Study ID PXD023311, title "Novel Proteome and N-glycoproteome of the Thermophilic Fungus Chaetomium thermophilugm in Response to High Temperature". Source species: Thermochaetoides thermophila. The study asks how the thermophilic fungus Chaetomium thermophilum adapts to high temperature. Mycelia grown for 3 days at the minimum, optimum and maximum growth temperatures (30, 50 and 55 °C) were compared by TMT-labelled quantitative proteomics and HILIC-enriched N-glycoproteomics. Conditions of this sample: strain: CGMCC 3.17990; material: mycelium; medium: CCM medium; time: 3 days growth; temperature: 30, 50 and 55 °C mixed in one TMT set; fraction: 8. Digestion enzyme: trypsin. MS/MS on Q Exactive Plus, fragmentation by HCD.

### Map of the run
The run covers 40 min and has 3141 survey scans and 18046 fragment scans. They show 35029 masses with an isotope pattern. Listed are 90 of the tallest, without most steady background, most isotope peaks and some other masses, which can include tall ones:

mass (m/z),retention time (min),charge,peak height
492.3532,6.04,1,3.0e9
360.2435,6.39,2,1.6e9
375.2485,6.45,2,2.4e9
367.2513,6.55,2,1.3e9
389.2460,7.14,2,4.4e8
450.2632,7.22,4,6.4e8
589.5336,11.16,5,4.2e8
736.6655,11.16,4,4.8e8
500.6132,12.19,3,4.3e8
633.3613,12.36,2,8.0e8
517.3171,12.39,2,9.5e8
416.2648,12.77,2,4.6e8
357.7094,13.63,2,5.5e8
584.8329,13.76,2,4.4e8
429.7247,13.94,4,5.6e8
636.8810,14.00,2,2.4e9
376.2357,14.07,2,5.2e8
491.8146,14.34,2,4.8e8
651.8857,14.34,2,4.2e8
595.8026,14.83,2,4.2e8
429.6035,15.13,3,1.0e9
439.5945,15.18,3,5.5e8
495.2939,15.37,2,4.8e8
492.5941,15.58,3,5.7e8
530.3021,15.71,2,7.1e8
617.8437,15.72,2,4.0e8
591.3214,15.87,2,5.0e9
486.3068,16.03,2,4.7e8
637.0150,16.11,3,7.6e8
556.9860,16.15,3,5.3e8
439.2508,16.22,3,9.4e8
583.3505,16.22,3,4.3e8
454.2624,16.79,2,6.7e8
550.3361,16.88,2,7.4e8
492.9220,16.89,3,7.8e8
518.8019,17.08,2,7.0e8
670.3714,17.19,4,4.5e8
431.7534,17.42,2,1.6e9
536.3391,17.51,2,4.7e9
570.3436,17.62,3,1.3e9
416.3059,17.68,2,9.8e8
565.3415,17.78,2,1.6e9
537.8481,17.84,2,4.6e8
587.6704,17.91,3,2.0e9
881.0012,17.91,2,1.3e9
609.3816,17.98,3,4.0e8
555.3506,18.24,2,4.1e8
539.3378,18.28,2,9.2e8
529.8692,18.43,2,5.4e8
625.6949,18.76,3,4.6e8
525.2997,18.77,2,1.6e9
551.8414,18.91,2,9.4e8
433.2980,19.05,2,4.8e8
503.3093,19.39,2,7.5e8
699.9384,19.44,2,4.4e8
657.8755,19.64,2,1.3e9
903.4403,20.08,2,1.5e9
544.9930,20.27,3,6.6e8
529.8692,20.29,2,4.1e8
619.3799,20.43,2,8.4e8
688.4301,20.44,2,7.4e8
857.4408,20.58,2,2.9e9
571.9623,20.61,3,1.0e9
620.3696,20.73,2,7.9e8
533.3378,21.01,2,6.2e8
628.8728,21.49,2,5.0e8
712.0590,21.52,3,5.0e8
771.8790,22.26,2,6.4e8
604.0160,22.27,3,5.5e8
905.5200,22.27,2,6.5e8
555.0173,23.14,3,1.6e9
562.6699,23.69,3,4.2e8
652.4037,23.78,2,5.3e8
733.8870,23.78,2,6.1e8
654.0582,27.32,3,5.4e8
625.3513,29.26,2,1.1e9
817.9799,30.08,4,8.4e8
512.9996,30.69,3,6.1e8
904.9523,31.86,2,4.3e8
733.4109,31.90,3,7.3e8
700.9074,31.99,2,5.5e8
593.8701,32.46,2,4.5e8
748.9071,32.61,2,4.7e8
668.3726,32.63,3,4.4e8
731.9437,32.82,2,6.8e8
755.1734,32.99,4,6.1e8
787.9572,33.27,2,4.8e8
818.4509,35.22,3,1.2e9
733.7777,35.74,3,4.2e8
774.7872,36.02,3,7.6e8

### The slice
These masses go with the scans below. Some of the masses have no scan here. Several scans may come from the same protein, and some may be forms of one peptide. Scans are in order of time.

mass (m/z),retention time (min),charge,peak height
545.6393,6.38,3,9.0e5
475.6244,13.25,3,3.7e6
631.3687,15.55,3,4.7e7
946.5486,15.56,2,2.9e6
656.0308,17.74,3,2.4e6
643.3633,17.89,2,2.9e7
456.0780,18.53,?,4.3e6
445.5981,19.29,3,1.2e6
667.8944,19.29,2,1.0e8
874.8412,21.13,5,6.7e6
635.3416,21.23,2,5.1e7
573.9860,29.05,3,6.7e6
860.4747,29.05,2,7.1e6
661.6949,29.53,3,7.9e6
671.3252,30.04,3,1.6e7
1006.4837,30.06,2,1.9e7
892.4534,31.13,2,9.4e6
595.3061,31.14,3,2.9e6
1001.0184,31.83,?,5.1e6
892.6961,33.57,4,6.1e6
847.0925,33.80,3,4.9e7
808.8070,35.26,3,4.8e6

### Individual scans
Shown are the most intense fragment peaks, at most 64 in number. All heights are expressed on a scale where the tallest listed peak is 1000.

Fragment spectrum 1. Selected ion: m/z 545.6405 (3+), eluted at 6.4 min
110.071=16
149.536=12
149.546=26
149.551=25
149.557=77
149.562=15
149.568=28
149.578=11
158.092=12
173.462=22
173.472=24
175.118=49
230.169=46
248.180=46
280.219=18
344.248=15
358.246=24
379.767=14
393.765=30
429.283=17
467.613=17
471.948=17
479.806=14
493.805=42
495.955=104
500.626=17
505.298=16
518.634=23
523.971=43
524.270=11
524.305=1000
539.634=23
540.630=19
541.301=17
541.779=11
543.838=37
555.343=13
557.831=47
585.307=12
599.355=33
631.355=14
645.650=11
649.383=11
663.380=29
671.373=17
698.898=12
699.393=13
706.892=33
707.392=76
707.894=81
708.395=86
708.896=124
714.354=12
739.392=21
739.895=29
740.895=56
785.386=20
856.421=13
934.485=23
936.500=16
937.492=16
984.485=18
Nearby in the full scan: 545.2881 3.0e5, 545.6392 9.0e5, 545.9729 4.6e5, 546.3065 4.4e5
Peak assignments:
524.31 → prec-CH4SO 3+
175.12 → y1
557.83 → b6 2+
230.17 → intact tag
493.81 → b5 2+
393.77 → b3 2+
358.25 → b2 2+
539.63 → prec-H2O 3+
785.39 → y7-CH4SO
984.49 → y9-CH4SO
429.28 → b4 2+
631.36 → b7 2+
856.42 → y8-CH4SO
714.35 → y6-CH4SO
158.09 → y1-NH3
585.31 → y5-CH4SO
Best match: [TMT6plex]-K[TMT6plex]QAAEQM[Oxidation]QAR - 0.90
Source protein: Translocation protein SEC62 (CTHT_0038490, G0S8L3, Chaetomium thermophilum)

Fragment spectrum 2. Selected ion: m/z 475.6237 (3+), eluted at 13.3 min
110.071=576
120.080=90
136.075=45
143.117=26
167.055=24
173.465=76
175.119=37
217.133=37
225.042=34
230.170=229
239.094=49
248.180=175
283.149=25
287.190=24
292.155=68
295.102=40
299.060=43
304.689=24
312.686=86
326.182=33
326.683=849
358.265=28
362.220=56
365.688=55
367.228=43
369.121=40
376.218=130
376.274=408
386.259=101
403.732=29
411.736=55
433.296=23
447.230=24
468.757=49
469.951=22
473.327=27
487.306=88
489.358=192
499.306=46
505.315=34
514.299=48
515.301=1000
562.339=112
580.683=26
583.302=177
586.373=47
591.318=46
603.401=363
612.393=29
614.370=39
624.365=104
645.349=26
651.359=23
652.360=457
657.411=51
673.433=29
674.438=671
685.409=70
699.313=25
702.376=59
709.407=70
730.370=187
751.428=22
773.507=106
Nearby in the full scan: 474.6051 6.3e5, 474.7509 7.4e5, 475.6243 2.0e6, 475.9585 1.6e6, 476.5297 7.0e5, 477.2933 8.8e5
Peak assignments:
515.30 → b3
326.68 → b4 2+
674.44 → y4
110.07 → immonium H
652.36 → b4
376.27 → y1
603.40 → y3
230.17 → intact tag
489.36 → y2
376.22 → b5 2+
773.51 → y5
624.37 → a4
386.26 → b2
487.31 → a3
411.74 → b6 2+
657.41 → y4-NH3
468.76 → b7 2+
586.37 → y3-NH3
358.27 → a2
287.19 → b1
751.43 → b5
469.95 → prec-NH3 3+
Best match: [TMT6plex]-GVEHVANLK[TMT6plex] - 0.99
Source protein: Uncharacterized protein (CTHT_0025230, G0S5X1, Chaetomium thermophilum)

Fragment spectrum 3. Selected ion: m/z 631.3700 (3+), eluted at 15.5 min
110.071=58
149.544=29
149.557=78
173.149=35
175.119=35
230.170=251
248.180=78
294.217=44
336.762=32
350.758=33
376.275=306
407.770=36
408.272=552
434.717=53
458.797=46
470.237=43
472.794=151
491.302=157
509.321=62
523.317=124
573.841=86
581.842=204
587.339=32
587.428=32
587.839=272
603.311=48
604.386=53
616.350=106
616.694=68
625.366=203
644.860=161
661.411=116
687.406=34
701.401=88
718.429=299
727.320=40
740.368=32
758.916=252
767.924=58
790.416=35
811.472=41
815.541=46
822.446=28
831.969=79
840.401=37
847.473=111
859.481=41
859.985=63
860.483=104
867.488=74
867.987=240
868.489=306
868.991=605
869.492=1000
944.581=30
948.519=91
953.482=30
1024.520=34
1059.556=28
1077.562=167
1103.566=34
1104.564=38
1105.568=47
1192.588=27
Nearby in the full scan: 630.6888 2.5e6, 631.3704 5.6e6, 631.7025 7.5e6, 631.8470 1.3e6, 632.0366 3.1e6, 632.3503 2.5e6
Peak assignments:
408.27 → b3 2+
376.28 → y1
718.43 → y5
587.84 → b6 2+
758.92 → b10 2+
230.17 → intact tag
625.37 → prec-H2O 3+
1077.56 → y8
644.86 → b8 2+
491.30 → y2
472.79 → b4 2+
523.32 → b5 2+
661.41 → y4
847.47 → y6
616.35 → b7 2+
948.52 → y7
701.40 → b9 2+
604.39 → y3
815.54 → b3
294.22 → b1 2+
350.76 → b2 2+
587.43 → b1
944.58 → b4
1059.56 → y8-H2O
1192.59 → y9
Best match: [TMT6plex]-K[TMT6plex]LDETEGGLDK[TMT6plex] - 0.99
Source protein: 1,4-alpha-glucan-branching enzyme (CTHT_0006230, G0RYC8, Chaetomium thermophilum)
Another precursor seems to contribute: [TMT6plex]-NC[Carbamidomethyl]VHQALLTQYC[Carbamidomethyl]R, charge 3, m/z 631.32; its peaks: y1 175.12, b3 603.31, y5 727.32, b4 740.37, y6 840.40, y7 953.48, y8 1024.52

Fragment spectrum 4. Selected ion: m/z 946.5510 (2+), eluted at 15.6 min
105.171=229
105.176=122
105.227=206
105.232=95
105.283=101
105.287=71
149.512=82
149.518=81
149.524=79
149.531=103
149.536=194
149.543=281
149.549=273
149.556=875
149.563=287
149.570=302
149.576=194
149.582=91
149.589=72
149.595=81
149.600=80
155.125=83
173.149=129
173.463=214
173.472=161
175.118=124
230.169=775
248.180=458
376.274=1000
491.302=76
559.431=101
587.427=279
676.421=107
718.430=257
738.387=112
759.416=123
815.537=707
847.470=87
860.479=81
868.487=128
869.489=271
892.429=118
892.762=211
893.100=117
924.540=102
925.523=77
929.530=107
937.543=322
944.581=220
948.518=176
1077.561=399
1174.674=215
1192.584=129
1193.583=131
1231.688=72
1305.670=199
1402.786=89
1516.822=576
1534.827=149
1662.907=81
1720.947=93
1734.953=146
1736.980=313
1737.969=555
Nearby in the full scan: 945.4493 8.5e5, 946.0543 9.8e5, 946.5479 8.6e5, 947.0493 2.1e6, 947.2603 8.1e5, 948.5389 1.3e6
The same neutral mass as scan 3, in a different charge state and at about the same time. The peaks in common include that scan's b4, y1, y2, y5, y6, y7, y8 and y9.
Peak assignments:
376.27 → y1
230.17 → intact tag
815.54 → b3
1516.82 → b10
1077.56 → y8
937.54 → prec-H2O 2+
587.43 → b1
718.43 → y5
944.58 → b4
1174.67 → b6
1305.67 → y10
948.52 → y7
1193.58 → y9 isotope
1192.58 → y9
559.43 → a1
847.47 → y6
491.30 → y2
1231.69 → b7
Best match: [TMT6plex]-K[TMT6plex]LDETEGGLDK[TMT6plex] - 0.99
Source protein: 1,4-alpha-glucan-branching enzyme (CTHT_0006230, G0RYC8, Chaetomium thermophilum)

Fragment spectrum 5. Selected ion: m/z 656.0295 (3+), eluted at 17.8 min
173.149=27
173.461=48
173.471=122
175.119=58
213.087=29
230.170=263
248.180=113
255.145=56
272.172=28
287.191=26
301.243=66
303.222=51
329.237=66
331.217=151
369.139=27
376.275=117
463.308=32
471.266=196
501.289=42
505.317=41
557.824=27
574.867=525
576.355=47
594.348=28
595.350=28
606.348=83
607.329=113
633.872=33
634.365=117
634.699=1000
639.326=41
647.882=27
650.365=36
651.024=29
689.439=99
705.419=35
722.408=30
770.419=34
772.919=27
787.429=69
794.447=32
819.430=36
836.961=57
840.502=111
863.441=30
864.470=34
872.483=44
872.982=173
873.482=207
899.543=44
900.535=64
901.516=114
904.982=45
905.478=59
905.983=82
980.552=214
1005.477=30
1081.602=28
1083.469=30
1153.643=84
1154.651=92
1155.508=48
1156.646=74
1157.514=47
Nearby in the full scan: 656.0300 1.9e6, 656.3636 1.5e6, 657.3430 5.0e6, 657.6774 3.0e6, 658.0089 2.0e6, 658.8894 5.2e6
Peak assignments:
634.70 → prec-CH4SO 3+
230.17 → intact tag
376.28 → y1
901.52 → y6
689.44 → y4
787.43 → y12-CH4SO 2+
301.24 → a1
329.24 → b1
576.36 → y3
505.32 → y2
639.33 → b9 2+
819.43 → y12 2+
705.42 → b4
557.82 → y8 2+
Best match: [TMT6plex]-VFTQM[Oxidation]GRPDLAEK[TMT6plex] - 0.90
Source protein: Peroxisomal targeting signal receptor (CTHT_0008970, G0S072, Chaetomium thermophilum)
Another precursor seems to contribute: [TMT6plex]-TPLLADAQPR, charge 2, m/z 655.88; its peaks: y1 175.12, y2 272.17, y4 471.27, y7 770.42, b6 840.50, y9 980.55

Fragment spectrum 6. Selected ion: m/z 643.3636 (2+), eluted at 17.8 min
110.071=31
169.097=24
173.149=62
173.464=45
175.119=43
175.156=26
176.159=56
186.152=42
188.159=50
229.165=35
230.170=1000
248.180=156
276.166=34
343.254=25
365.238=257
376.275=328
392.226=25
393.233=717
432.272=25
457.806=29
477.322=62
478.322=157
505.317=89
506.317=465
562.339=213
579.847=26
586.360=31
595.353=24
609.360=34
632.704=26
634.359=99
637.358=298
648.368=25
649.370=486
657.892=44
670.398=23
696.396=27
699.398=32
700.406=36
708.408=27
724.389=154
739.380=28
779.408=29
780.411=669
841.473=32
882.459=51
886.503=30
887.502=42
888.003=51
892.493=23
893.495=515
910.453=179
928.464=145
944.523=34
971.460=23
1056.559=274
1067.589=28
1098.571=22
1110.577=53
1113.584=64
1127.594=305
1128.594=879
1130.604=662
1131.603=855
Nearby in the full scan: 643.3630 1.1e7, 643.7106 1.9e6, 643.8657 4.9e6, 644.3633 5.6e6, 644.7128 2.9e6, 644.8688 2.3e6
Peak assignments:
230.17 → intact tag
393.23 → b1
780.41 → y5
893.50 → y6
649.37 → y4
506.32 → b2
376.28 → y1
637.36 → b3
365.24 → a1
562.34 → y3
910.45 → b6
478.32 → a2
724.39 → b4
634.36 → prec-H2O 2+
505.32 → y2
882.46 → a6
609.36 → a3
696.40 → a4
Best match: [TMT6plex]-YIMSGEK[TMT6plex] - 0.99
Source protein: GOLD domain-containing protein (CTHT_0061170, G0SF86, Chaetomium thermophilum)

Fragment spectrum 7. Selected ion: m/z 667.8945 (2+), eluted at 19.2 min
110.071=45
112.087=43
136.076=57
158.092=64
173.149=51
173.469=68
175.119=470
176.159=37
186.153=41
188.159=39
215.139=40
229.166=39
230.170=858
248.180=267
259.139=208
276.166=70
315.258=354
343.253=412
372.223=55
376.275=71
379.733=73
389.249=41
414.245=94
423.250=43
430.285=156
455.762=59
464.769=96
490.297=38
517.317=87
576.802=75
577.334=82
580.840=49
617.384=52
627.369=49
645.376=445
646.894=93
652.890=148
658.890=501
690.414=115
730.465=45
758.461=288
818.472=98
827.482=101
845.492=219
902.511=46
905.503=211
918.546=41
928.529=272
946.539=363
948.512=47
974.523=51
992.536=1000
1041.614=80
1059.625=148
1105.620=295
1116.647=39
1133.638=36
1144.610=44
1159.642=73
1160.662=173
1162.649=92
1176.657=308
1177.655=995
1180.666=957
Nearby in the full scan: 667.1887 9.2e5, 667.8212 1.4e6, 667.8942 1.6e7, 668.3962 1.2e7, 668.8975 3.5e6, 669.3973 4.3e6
Peak assignments:
992.54 → y9
230.17 → intact tag
658.89 → prec-H2O 2+
175.12 → y1
645.38 → b4
343.25 → b1
946.54 → b7
315.26 → a1
758.46 → b5
928.53 → b7-H2O
845.49 → b6
905.50 → y8
259.14 → y2-NH3
1160.66 → b9
430.29 → b2
1059.63 → b8
690.41 → y6
827.48 → b6-H2O
818.47 → y7
517.32 → b3
577.33 → y5
1041.61 → b8-H2O
276.17 → y2
158.09 → y1-NH3
372.22 → y3-NH3
617.38 → a4
974.52 → y9-H2O
627.37 → b4-H2O
730.47 → a5
112.09 → immonium R-NH3
389.25 → y3
918.55 → a7
215.14 → internal TI
490.30 → y4
Best match: [TMT6plex]-ISSQLSTITR - 0.99
Source protein: GOLD domain-containing protein (CTHT_0061170, G0SF86, Chaetomium thermophilum)

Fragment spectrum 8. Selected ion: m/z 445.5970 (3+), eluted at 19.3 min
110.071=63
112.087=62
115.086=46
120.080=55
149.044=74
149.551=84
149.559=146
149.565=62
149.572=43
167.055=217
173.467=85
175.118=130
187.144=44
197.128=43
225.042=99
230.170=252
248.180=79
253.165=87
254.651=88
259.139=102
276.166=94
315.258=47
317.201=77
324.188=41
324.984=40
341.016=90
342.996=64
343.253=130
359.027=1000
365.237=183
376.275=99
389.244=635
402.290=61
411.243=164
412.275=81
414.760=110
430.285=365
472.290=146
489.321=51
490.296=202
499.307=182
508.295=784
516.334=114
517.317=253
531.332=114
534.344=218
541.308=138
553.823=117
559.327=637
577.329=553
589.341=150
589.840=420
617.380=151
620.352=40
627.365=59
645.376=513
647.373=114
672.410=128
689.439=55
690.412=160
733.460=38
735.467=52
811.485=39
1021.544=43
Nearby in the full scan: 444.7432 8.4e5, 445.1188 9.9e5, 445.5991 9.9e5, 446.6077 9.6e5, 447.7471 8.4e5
Same neutral mass as scan 7, in a different charge state and at about the same time. Recurring here: that scan's b2, b3, b4, y1, y2, y4, y5 and y6.
Peak assignments:
577.33 → y5
645.38 → b4
430.29 → b2
517.32 → b3
230.17 → intact tag
490.30 → y4
499.31 → b3-H2O
690.41 → y6
617.38 → a4
472.29 → y4-H2O
343.25 → b1
175.12 → y1
259.14 → y2-NH3
276.17 → y2
412.28 → b2-H2O
112.09 → immonium R-NH3
402.29 → a2
627.37 → b4-H2O
489.32 → a3
315.26 → a1
Best match: [TMT6plex]-ISSQLSTITR - 0.99
Source protein: GOLD domain-containing protein (CTHT_0061170, G0SF86, Chaetomium thermophilum)

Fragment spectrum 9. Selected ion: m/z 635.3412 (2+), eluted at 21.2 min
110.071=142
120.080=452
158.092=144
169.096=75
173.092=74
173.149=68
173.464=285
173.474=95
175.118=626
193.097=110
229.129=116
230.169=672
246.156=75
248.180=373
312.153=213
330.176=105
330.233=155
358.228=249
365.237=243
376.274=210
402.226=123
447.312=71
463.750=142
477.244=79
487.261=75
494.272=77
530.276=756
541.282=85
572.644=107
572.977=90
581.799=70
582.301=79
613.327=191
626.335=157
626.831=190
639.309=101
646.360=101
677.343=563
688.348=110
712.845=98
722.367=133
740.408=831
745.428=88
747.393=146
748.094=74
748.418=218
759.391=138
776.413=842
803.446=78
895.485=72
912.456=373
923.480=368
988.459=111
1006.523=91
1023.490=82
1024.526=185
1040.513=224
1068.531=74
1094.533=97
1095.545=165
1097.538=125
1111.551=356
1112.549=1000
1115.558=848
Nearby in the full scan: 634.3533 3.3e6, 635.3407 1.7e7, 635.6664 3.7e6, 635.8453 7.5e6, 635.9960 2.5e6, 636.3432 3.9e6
Peak assignments:
776.41 → b5
740.41 → y6
530.28 → b3
230.17 → intact tag
175.12 → y1
677.34 → b4
120.08 → immonium F
912.46 → y8
923.48 → b6
358.23 → b1
748.42 → a5
626.83 → prec-NH3 2+
1024.53 → b7
626.34 → prec-H2O 2+
330.23 → a1
158.09 → y1-NH3
759.39 → b5-NH3
229.13 → y2-NH3
330.18 → y3-NH3
1006.52 → b7-H2O
477.24 → y4-NH3
494.27 → y4
246.16 → y2
173.09 → internal TA
895.49 → a6
Best match: [TMT6plex]-QGDFVFTAR - 0.99
Source protein: GOLD domain-containing protein (CTHT_0061170, G0SF86, Chaetomium thermophilum)

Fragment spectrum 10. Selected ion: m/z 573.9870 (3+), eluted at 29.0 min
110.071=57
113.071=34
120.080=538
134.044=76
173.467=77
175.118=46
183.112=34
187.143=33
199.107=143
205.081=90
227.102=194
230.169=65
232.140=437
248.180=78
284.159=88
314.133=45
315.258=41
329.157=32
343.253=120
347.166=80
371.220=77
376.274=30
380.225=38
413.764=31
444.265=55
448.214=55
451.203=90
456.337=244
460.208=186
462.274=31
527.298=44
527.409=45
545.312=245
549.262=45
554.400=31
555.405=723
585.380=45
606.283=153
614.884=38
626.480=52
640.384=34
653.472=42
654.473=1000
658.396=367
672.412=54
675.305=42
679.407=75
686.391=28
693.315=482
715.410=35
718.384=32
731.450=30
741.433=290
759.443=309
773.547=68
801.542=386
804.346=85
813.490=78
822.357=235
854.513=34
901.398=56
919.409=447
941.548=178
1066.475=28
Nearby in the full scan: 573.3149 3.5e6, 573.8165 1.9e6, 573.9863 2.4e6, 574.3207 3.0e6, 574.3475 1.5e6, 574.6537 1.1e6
Peak assignments:
654.47 → b4
555.41 → b3
120.08 → immonium F
693.32 → y7
919.41 → y9
232.14 → y2
801.54 → b5
456.34 → b2
822.36 → y8
227.10 → internal PE
460.21 → y9 2+
606.28 → y6
199.11 → internal PE-CO
343.25 → b1
451.20 → y9-H2O 2+
804.35 → y8-H2O
347.17 → y3
773.55 → a5
230.17 → intact tag
901.40 → y9-H2O
448.21 → y4
626.48 → a4
175.12 → y1
314.13 → internal PES
527.41 → a3
549.26 → y5
675.31 → y7-H2O
315.26 → a1
329.16 → y3-H2O
1066.48 → y10
Best match: [TMT6plex]-IIVVFPESGTTN[Deamidated]GR - 0.99
Source protein: Acyltransferase-like protein (CTHT_0068410, G0SH23, Chaetomium thermophilum)

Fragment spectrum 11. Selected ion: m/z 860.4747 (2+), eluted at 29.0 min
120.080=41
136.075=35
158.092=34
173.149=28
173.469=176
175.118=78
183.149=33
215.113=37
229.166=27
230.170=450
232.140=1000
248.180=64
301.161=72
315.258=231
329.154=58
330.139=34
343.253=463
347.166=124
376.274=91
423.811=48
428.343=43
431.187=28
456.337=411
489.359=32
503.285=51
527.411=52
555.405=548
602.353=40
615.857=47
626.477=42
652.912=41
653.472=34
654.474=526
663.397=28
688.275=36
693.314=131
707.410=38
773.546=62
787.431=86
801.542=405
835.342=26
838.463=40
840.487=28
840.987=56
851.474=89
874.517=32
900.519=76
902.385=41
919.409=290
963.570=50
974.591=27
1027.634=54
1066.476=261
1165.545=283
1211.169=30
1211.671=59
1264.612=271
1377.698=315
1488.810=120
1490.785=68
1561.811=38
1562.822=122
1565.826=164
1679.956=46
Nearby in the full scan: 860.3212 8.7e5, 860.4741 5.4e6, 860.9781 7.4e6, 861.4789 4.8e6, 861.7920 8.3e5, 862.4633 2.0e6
The same neutral mass as scan 10, at another charge and at about the same time. The peaks in common include that scan's b4, b5, y1, y2, y3, y7, y9 and y10.
Peak assignments:
232.14 → y2
555.41 → b3
654.47 → b4
343.25 → b1
230.17 → intact tag
456.34 → b2
801.54 → b5
1377.70 → y13
919.41 → y9
1165.55 → y11
1264.61 → y12
1066.48 → y10
315.26 → a1
693.31 → y7
347.17 → y3
1488.81 → b12
851.47 → prec-H2O 2+
175.12 → y1
773.55 → a5
329.15 → y3-H2O
1027.63 → b7
527.41 → a3
428.34 → a2
626.48 → a4
120.08 → immonium F
902.39 → y9-NH3
215.11 → y2-NH3
158.09 → y1-NH3
330.14 → y3-NH3
431.19 → y4-NH3
Best match: [TMT6plex]-IIVVFPESGTTN[Deamidated]GR - 0.99
Source protein: Acyltransferase-like protein (CTHT_0068410, G0SH23, Chaetomium thermophilum)

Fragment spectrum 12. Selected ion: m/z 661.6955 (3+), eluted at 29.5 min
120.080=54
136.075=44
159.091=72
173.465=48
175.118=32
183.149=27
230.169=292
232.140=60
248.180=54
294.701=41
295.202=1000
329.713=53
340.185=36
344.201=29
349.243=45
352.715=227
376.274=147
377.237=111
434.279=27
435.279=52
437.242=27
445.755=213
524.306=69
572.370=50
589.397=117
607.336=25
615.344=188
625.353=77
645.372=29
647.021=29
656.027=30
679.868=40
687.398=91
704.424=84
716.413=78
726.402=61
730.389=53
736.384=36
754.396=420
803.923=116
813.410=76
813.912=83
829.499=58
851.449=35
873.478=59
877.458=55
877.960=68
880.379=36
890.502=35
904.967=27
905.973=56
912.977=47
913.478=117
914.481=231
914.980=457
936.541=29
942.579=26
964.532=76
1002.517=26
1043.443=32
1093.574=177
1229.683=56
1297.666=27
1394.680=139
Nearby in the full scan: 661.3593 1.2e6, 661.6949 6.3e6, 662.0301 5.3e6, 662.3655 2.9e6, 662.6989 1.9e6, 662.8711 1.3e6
Peak assignments:
295.20 → y3 2+
754.40 → b4
230.17 → intact tag
352.72 → y4 2+
445.76 → y5 2+
615.34 → y8 2+
1093.57 → b7
376.27 → y1
1394.68 → b9
589.40 → y3
803.92 → y11 2+
377.24 → b1
687.40 → y4-NH3
704.42 → y4
625.35 → b3
964.53 → b6
159.09 → immonium W
524.31 → b2
726.40 → a4
873.48 → y5-NH3
1229.68 → y8
120.08 → immonium F
730.39 → y10 2+
572.37 → y3-NH3
349.24 → a1
679.87 → y9 2+
340.19 → internal EPI
736.38 → b4-H2O
890.50 → y5
851.45 → b5
344.20 → y4-NH3 2+
936.54 → a6
437.24 → y5-NH3 2+
1002.52 → y6-NH3
Best match: [TMT6plex]-FFTEPIEWN[Deamidated]GRK[TMT6plex] - 0.99
Source protein: 1,4-alpha-glucan-branching enzyme (CTHT_0006230, G0RYC8, Chaetomium thermophilum)

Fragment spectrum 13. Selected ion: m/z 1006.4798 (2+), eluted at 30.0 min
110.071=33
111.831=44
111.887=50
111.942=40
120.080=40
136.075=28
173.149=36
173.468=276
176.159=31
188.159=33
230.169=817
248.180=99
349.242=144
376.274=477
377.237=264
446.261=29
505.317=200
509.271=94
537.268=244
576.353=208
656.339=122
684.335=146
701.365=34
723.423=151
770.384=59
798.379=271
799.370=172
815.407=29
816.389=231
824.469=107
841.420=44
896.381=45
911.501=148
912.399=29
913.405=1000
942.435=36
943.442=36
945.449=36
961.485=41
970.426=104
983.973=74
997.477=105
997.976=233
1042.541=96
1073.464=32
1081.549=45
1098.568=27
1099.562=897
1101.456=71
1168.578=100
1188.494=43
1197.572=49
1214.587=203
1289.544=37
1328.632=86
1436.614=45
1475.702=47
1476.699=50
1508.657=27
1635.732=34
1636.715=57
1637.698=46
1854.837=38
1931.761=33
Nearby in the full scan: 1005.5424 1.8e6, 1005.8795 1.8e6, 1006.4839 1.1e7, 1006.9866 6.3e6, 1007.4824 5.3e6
Peak assignments:
913.41 → b5
1099.56 → y8
230.17 → intact tag
376.27 → y1
798.38 → b4
377.24 → b1
537.27 → b2
997.98 → prec-NH3 2+
576.35 → y3
1214.59 → y9
505.32 → y2
723.42 → y4
911.50 → y6
684.34 → b3
349.24 → a1
656.34 → a3
824.47 → y5
997.48 → prec-H2O 2+
970.43 → b6
1042.54 → y7
509.27 → a2
1328.63 → y10
1101.46 → b7
770.38 → a4
1476.70 → y11 isotope
1197.57 → y9-NH3
1475.70 → y11
1436.61 → b10
896.38 → b5-NH3
1081.55 → y8-H2O
1188.49 → b8
120.08 → immonium F
1289.54 → b9
943.44 → a6 isotope
942.44 → a6
1635.73 → y12
Best match: [TMT6plex]-FC[Carbamidomethyl]FNN[Deamidated]GMSTFAEK[TMT6plex] - 0.99
Source protein: GOLD domain-containing protein (CTHT_0061170, G0SF86, Chaetomium thermophilum)

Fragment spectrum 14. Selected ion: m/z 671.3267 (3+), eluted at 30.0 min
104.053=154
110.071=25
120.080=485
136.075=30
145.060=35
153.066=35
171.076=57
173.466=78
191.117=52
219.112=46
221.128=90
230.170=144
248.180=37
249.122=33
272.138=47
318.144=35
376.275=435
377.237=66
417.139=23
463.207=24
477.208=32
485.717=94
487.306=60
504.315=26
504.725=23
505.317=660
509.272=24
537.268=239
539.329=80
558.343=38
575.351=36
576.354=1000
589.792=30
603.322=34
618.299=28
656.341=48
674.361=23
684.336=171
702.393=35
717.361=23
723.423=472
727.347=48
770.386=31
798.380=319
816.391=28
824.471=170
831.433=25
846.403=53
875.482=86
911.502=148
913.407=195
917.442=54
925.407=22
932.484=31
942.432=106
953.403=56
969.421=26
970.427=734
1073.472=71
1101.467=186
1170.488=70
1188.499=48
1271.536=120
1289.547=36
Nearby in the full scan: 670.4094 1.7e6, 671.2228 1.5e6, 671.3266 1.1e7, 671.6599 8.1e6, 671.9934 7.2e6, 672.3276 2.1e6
Same neutral mass as scan 13, at another charge and at about the same time. Recurring here: that scan's b8, b9, y1, y2, y3, y4, y5 and y6.
Peak assignments:
576.35 → y3
970.43 → b6
505.32 → y2
120.08 → immonium F
723.42 → y4
376.28 → y1
798.38 → b4
537.27 → b2
913.41 → b5
1101.47 → b7
684.34 → b3
824.47 → y5
104.05 → immonium M
911.50 → y6
230.17 → intact tag
1271.54 → b9-H2O
942.43 → a6
221.13 → internal TF-CO
1073.47 → a7
1170.49 → b8-H2O
377.24 → b1
487.31 → y2-H2O
953.40 → b6-NH3
191.12 → internal FA-CO
656.34 → a3
1188.50 → b8
219.11 → internal FA
558.34 → y3-H2O
1289.55 → b9
249.12 → internal TF
770.39 → a4
509.27 → a2
Best match: [TMT6plex]-FC[Carbamidomethyl]FNN[Deamidated]GMSTFAEK[TMT6plex] - 0.99
Source protein: GOLD domain-containing protein (CTHT_0061170, G0SF86, Chaetomium thermophilum)

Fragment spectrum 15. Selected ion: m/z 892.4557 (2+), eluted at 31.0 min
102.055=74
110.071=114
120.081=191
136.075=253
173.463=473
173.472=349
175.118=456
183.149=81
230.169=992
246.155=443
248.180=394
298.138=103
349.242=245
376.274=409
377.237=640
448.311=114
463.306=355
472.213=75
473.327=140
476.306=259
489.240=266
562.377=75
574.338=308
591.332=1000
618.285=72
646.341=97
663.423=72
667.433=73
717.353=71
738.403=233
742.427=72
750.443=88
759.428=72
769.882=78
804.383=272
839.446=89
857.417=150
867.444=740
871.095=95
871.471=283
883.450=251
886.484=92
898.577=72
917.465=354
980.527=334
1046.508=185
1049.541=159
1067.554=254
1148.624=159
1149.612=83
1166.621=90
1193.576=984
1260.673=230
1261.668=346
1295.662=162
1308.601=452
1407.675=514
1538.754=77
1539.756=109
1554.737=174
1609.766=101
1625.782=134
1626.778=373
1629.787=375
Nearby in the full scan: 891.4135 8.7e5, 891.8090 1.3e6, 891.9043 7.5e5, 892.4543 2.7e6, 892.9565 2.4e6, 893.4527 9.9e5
Peak assignments:
591.33 → b3
230.17 → intact tag
1193.58 → y10
867.44 → b5
377.24 → b1
1407.68 → y12
175.12 → y1
1308.60 → y11
246.16 → y2
917.47 → y8
980.53 → b6
804.38 → y7
489.24 → y4
476.31 → b2
1067.55 → b7
883.45 → prec-H2O 2+
349.24 → a1
738.40 → b4
120.08 → immonium F
1046.51 → y9
1295.66 → b9
1049.54 → b7-H2O
1148.62 → b8-H2O
448.31 → a2
1539.76 → b11 isotope
1166.62 → b8
839.45 → a5
1538.75 → b11
472.21 → y4-NH3
102.06 → immonium E
618.29 → y5
717.35 → y6
Best match: [TMT6plex]-FVDFEISVENEAR - 0.99
Source protein: GOLD domain-containing protein (CTHT_0061170, G0SF86, Chaetomium thermophilum)

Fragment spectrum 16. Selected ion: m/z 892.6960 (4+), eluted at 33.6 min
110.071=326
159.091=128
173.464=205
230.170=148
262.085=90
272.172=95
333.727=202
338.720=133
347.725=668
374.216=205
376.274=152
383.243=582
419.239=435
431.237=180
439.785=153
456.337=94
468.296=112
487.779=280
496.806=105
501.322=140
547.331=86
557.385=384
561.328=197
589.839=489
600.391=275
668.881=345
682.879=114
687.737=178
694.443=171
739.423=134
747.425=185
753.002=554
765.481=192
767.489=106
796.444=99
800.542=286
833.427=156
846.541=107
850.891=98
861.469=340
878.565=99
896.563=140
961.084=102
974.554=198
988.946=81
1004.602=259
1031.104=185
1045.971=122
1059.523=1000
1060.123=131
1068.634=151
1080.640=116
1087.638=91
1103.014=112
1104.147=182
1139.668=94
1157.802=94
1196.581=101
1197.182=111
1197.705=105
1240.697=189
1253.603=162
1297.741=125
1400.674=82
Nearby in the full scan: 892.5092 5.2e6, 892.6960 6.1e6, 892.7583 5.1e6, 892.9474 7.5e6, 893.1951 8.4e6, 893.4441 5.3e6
Peak assignments:
1059.52 → y8
347.73 → b4 2+
383.24 → b5 2+
589.84 → b10 2+
419.24 → y3
557.39 → b3
861.47 → b14-NH3 2+
110.07 → immonium H
561.33 → b9 2+
765.48 → b5
694.44 → b4
1253.60 → y10
833.43 → y6
439.79 → b6 2+
230.17 → intact tag
739.42 → b12 2+
338.72 → b4-H2O 2+
159.09 → immonium W
1045.97 → y17 2+
682.88 → b11 2+
468.30 → b7 2+
496.81 → b8 2+
1196.58 → y9
796.44 → b13 2+
878.57 → b6
850.89 → y14 2+
272.17 → y2
456.34 → b2
1400.67 → y11
988.95 → y16 2+
Best match: [TMT6plex]-LITHALGGEGWLNFEGNEFGHPEWLDFPR - 0.99
Source protein: 1,4-alpha-glucan-branching enzyme (CTHT_0006230, G0RYC8, Chaetomium thermophilum)

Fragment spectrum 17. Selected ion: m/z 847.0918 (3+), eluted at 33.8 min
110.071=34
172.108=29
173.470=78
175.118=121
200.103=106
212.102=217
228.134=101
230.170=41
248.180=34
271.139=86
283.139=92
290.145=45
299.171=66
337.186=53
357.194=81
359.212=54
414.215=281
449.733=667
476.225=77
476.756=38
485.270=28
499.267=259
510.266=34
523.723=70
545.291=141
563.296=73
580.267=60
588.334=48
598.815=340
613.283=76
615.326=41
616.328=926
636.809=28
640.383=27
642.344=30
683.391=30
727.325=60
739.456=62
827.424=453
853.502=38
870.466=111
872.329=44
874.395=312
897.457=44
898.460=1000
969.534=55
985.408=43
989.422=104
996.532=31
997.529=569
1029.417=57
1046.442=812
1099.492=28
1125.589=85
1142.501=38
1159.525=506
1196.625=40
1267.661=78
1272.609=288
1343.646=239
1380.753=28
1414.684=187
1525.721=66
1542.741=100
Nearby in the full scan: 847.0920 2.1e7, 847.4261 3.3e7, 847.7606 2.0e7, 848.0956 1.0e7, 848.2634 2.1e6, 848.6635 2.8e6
Peak assignments:
898.46 → b6
616.33 → b3
1046.44 → y8
997.53 → b7
1159.53 → y9
827.42 → b5
874.40 → y6
1272.61 → y10
1343.65 → y11
212.10 → internal PN
1414.68 → y12
545.29 → b2
175.12 → y1
870.47 → a6
200.10 → internal QA
989.42 → y7
228.13 → internal VQ
1542.74 → y13
283.14 → internal APN
271.14 → internal QAA
1125.59 → b8
1267.66 → b10
476.23 → y3
613.28 → y4
523.72 → y8 2+
1525.72 → y13-NH3
299.17 → internal AVQ
580.27 → y9 2+
727.33 → y5
1029.42 → y8-NH3
969.53 → a7
359.21 → b1
588.33 → a3
290.15 → y2
230.17 → intact tag
1196.63 → b9
1142.50 → y9-NH3
510.27 → internal PNAVQ
110.07 → immonium H
172.11 → internal QA-CO
636.81 → y10 2+
1380.75 → b11
Best match: [TMT6plex]-EWAPNAVQAALIGDFNHWDR - 0.99
Source protein: 1,4-alpha-glucan-branching enzyme (CTHT_0006230, G0RYC8, Chaetomium thermophilum)

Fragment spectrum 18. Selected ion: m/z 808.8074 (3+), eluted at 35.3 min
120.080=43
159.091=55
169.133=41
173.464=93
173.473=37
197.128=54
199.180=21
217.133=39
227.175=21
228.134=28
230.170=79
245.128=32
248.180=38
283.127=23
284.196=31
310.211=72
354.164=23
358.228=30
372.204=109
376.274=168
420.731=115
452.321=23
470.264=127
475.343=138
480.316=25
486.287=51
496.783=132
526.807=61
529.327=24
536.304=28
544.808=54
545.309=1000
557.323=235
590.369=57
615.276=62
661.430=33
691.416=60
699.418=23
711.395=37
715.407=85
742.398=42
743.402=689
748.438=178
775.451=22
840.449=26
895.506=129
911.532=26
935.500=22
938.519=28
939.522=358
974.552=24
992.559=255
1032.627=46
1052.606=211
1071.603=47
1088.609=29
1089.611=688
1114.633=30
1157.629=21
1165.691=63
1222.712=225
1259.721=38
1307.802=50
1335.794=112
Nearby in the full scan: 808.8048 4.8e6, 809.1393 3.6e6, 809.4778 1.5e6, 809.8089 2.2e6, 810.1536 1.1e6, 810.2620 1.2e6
Peak assignments:
545.31 → y8 2+
743.40 → b4
1089.61 → y8
939.52 → b6
992.56 → y7
557.32 → b3
1222.71 → b9
1052.61 → b7
748.44 → y5
376.27 → y1
475.34 → y2
496.78 → y7 2+
895.51 → y6
1335.79 → b10
715.41 → a4
230.17 → intact tag
310.21 → internal PVL
1165.69 → b8
615.28 → internal PPFGTD
691.42 → y4
590.37 → y3
159.09 → immonium W
197.13 → internal PV
486.29 → b2
1307.80 → a10
1071.60 → y8-H2O
120.08 → immonium F
169.13 → internal PV-CO
217.13 → internal PF-CO
1259.72 → y10
245.13 → internal PF
284.20 → internal LLG
358.23 → b1
536.30 → y8-H2O 2+
911.53 → a6
840.45 → b5
480.32 → internal PVLLG
974.55 → y7-H2O
529.33 → a3
199.18 → internal LL-CO
227.18 → internal LL
Best match: [TMT6plex]-QQAWPVLLGLPPFGTDVK[TMT6plex] - 0.99
Source protein: Rab GTPase activator-like protein (CTHT_0029820, G0S8G7, Chaetomium thermophilum)

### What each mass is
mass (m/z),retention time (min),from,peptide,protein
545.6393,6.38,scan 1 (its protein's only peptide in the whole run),[TMT6plex]-K[TMT6plex]QAAEQM[Oxidation]QAR,Translocation protein SEC62 (G0S8L3) (rests on one peptide)
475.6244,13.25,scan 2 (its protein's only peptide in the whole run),[TMT6plex]-GVEHVANLK[TMT6plex],Uncharacterized protein (G0S5X1) (rests on one peptide)
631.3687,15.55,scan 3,[TMT6plex]-K[TMT6plex]LDETEGGLDK[TMT6plex],"1,4-alpha-glucan-branching enzyme (G0RYC8)"
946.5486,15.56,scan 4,[TMT6plex]-K[TMT6plex]LDETEGGLDK[TMT6plex],"1,4-alpha-glucan-branching enzyme (G0RYC8)"
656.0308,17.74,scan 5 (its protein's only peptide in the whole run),[TMT6plex]-VFTQM[Oxidation]GRPDLAEK[TMT6plex],Peroxisomal targeting signal receptor (G0S072) (rests on one peptide)
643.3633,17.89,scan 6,[TMT6plex]-YIMSGEK[TMT6plex],GOLD domain-containing protein (G0SF86)
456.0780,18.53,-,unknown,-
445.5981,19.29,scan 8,[TMT6plex]-ISSQLSTITR,GOLD domain-containing protein (G0SF86)
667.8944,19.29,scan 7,[TMT6plex]-ISSQLSTITR,GOLD domain-containing protein (G0SF86)
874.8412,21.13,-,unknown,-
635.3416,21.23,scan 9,[TMT6plex]-QGDFVFTAR,GOLD domain-containing protein (G0SF86)
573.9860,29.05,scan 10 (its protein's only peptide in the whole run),[TMT6plex]-IIVVFPESGTTN[Deamidated]GR,Acyltransferase-like protein (G0SH23) (rests on one peptide)
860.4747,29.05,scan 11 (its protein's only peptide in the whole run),[TMT6plex]-IIVVFPESGTTN[Deamidated]GR,Acyltransferase-like protein (G0SH23) (rests on one peptide)
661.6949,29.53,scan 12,[TMT6plex]-FFTEPIEWN[Deamidated]GRK[TMT6plex],"1,4-alpha-glucan-branching enzyme (G0RYC8)"
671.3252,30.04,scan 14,[TMT6plex]-FC[Carbamidomethyl]FNN[Deamidated]GMSTFAEK[TMT6plex],GOLD domain-containing protein (G0SF86)
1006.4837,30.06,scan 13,[TMT6plex]-FC[Carbamidomethyl]FNN[Deamidated]GMSTFAEK[TMT6plex],GOLD domain-containing protein (G0SF86)
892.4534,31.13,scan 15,[TMT6plex]-FVDFEISVENEAR,GOLD domain-containing protein (G0SF86)
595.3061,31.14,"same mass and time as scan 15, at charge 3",[TMT6plex]-FVDFEISVENEAR,GOLD domain-containing protein (G0SF86)
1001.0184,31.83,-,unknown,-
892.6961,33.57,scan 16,[TMT6plex]-LITHALGGEGWLNFEGNEFGHPEWLDFPR,"1,4-alpha-glucan-branching enzyme (G0RYC8)"
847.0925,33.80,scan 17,[TMT6plex]-EWAPNAVQAALIGDFNHWDR,"1,4-alpha-glucan-branching enzyme (G0RYC8)"
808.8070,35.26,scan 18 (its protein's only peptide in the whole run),[TMT6plex]-QQAWPVLLGLPPFGTDVK[TMT6plex],Rab GTPase activator-like protein (G0S8G7) (rests on one peptide)

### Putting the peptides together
- Scans 3, 4, 12, 16 and 17: 4 peptides of 1,4-alpha-glucan-branching enzyme (CTHT_0006230, G0RYC8, Chaetomium thermophilum). These scans cover residues 44-54, 76-95, 535-563 and 679-690 of its 716 residues.
- Scans 6, 7, 8, 9, 13, 14 and 15: 5 peptides of GOLD domain-containing protein (CTHT_0061170, G0SF86, Chaetomium thermophilum). These scans cover residues 71-77, 80-88, 95-120 and 144-153 of its 210 residues.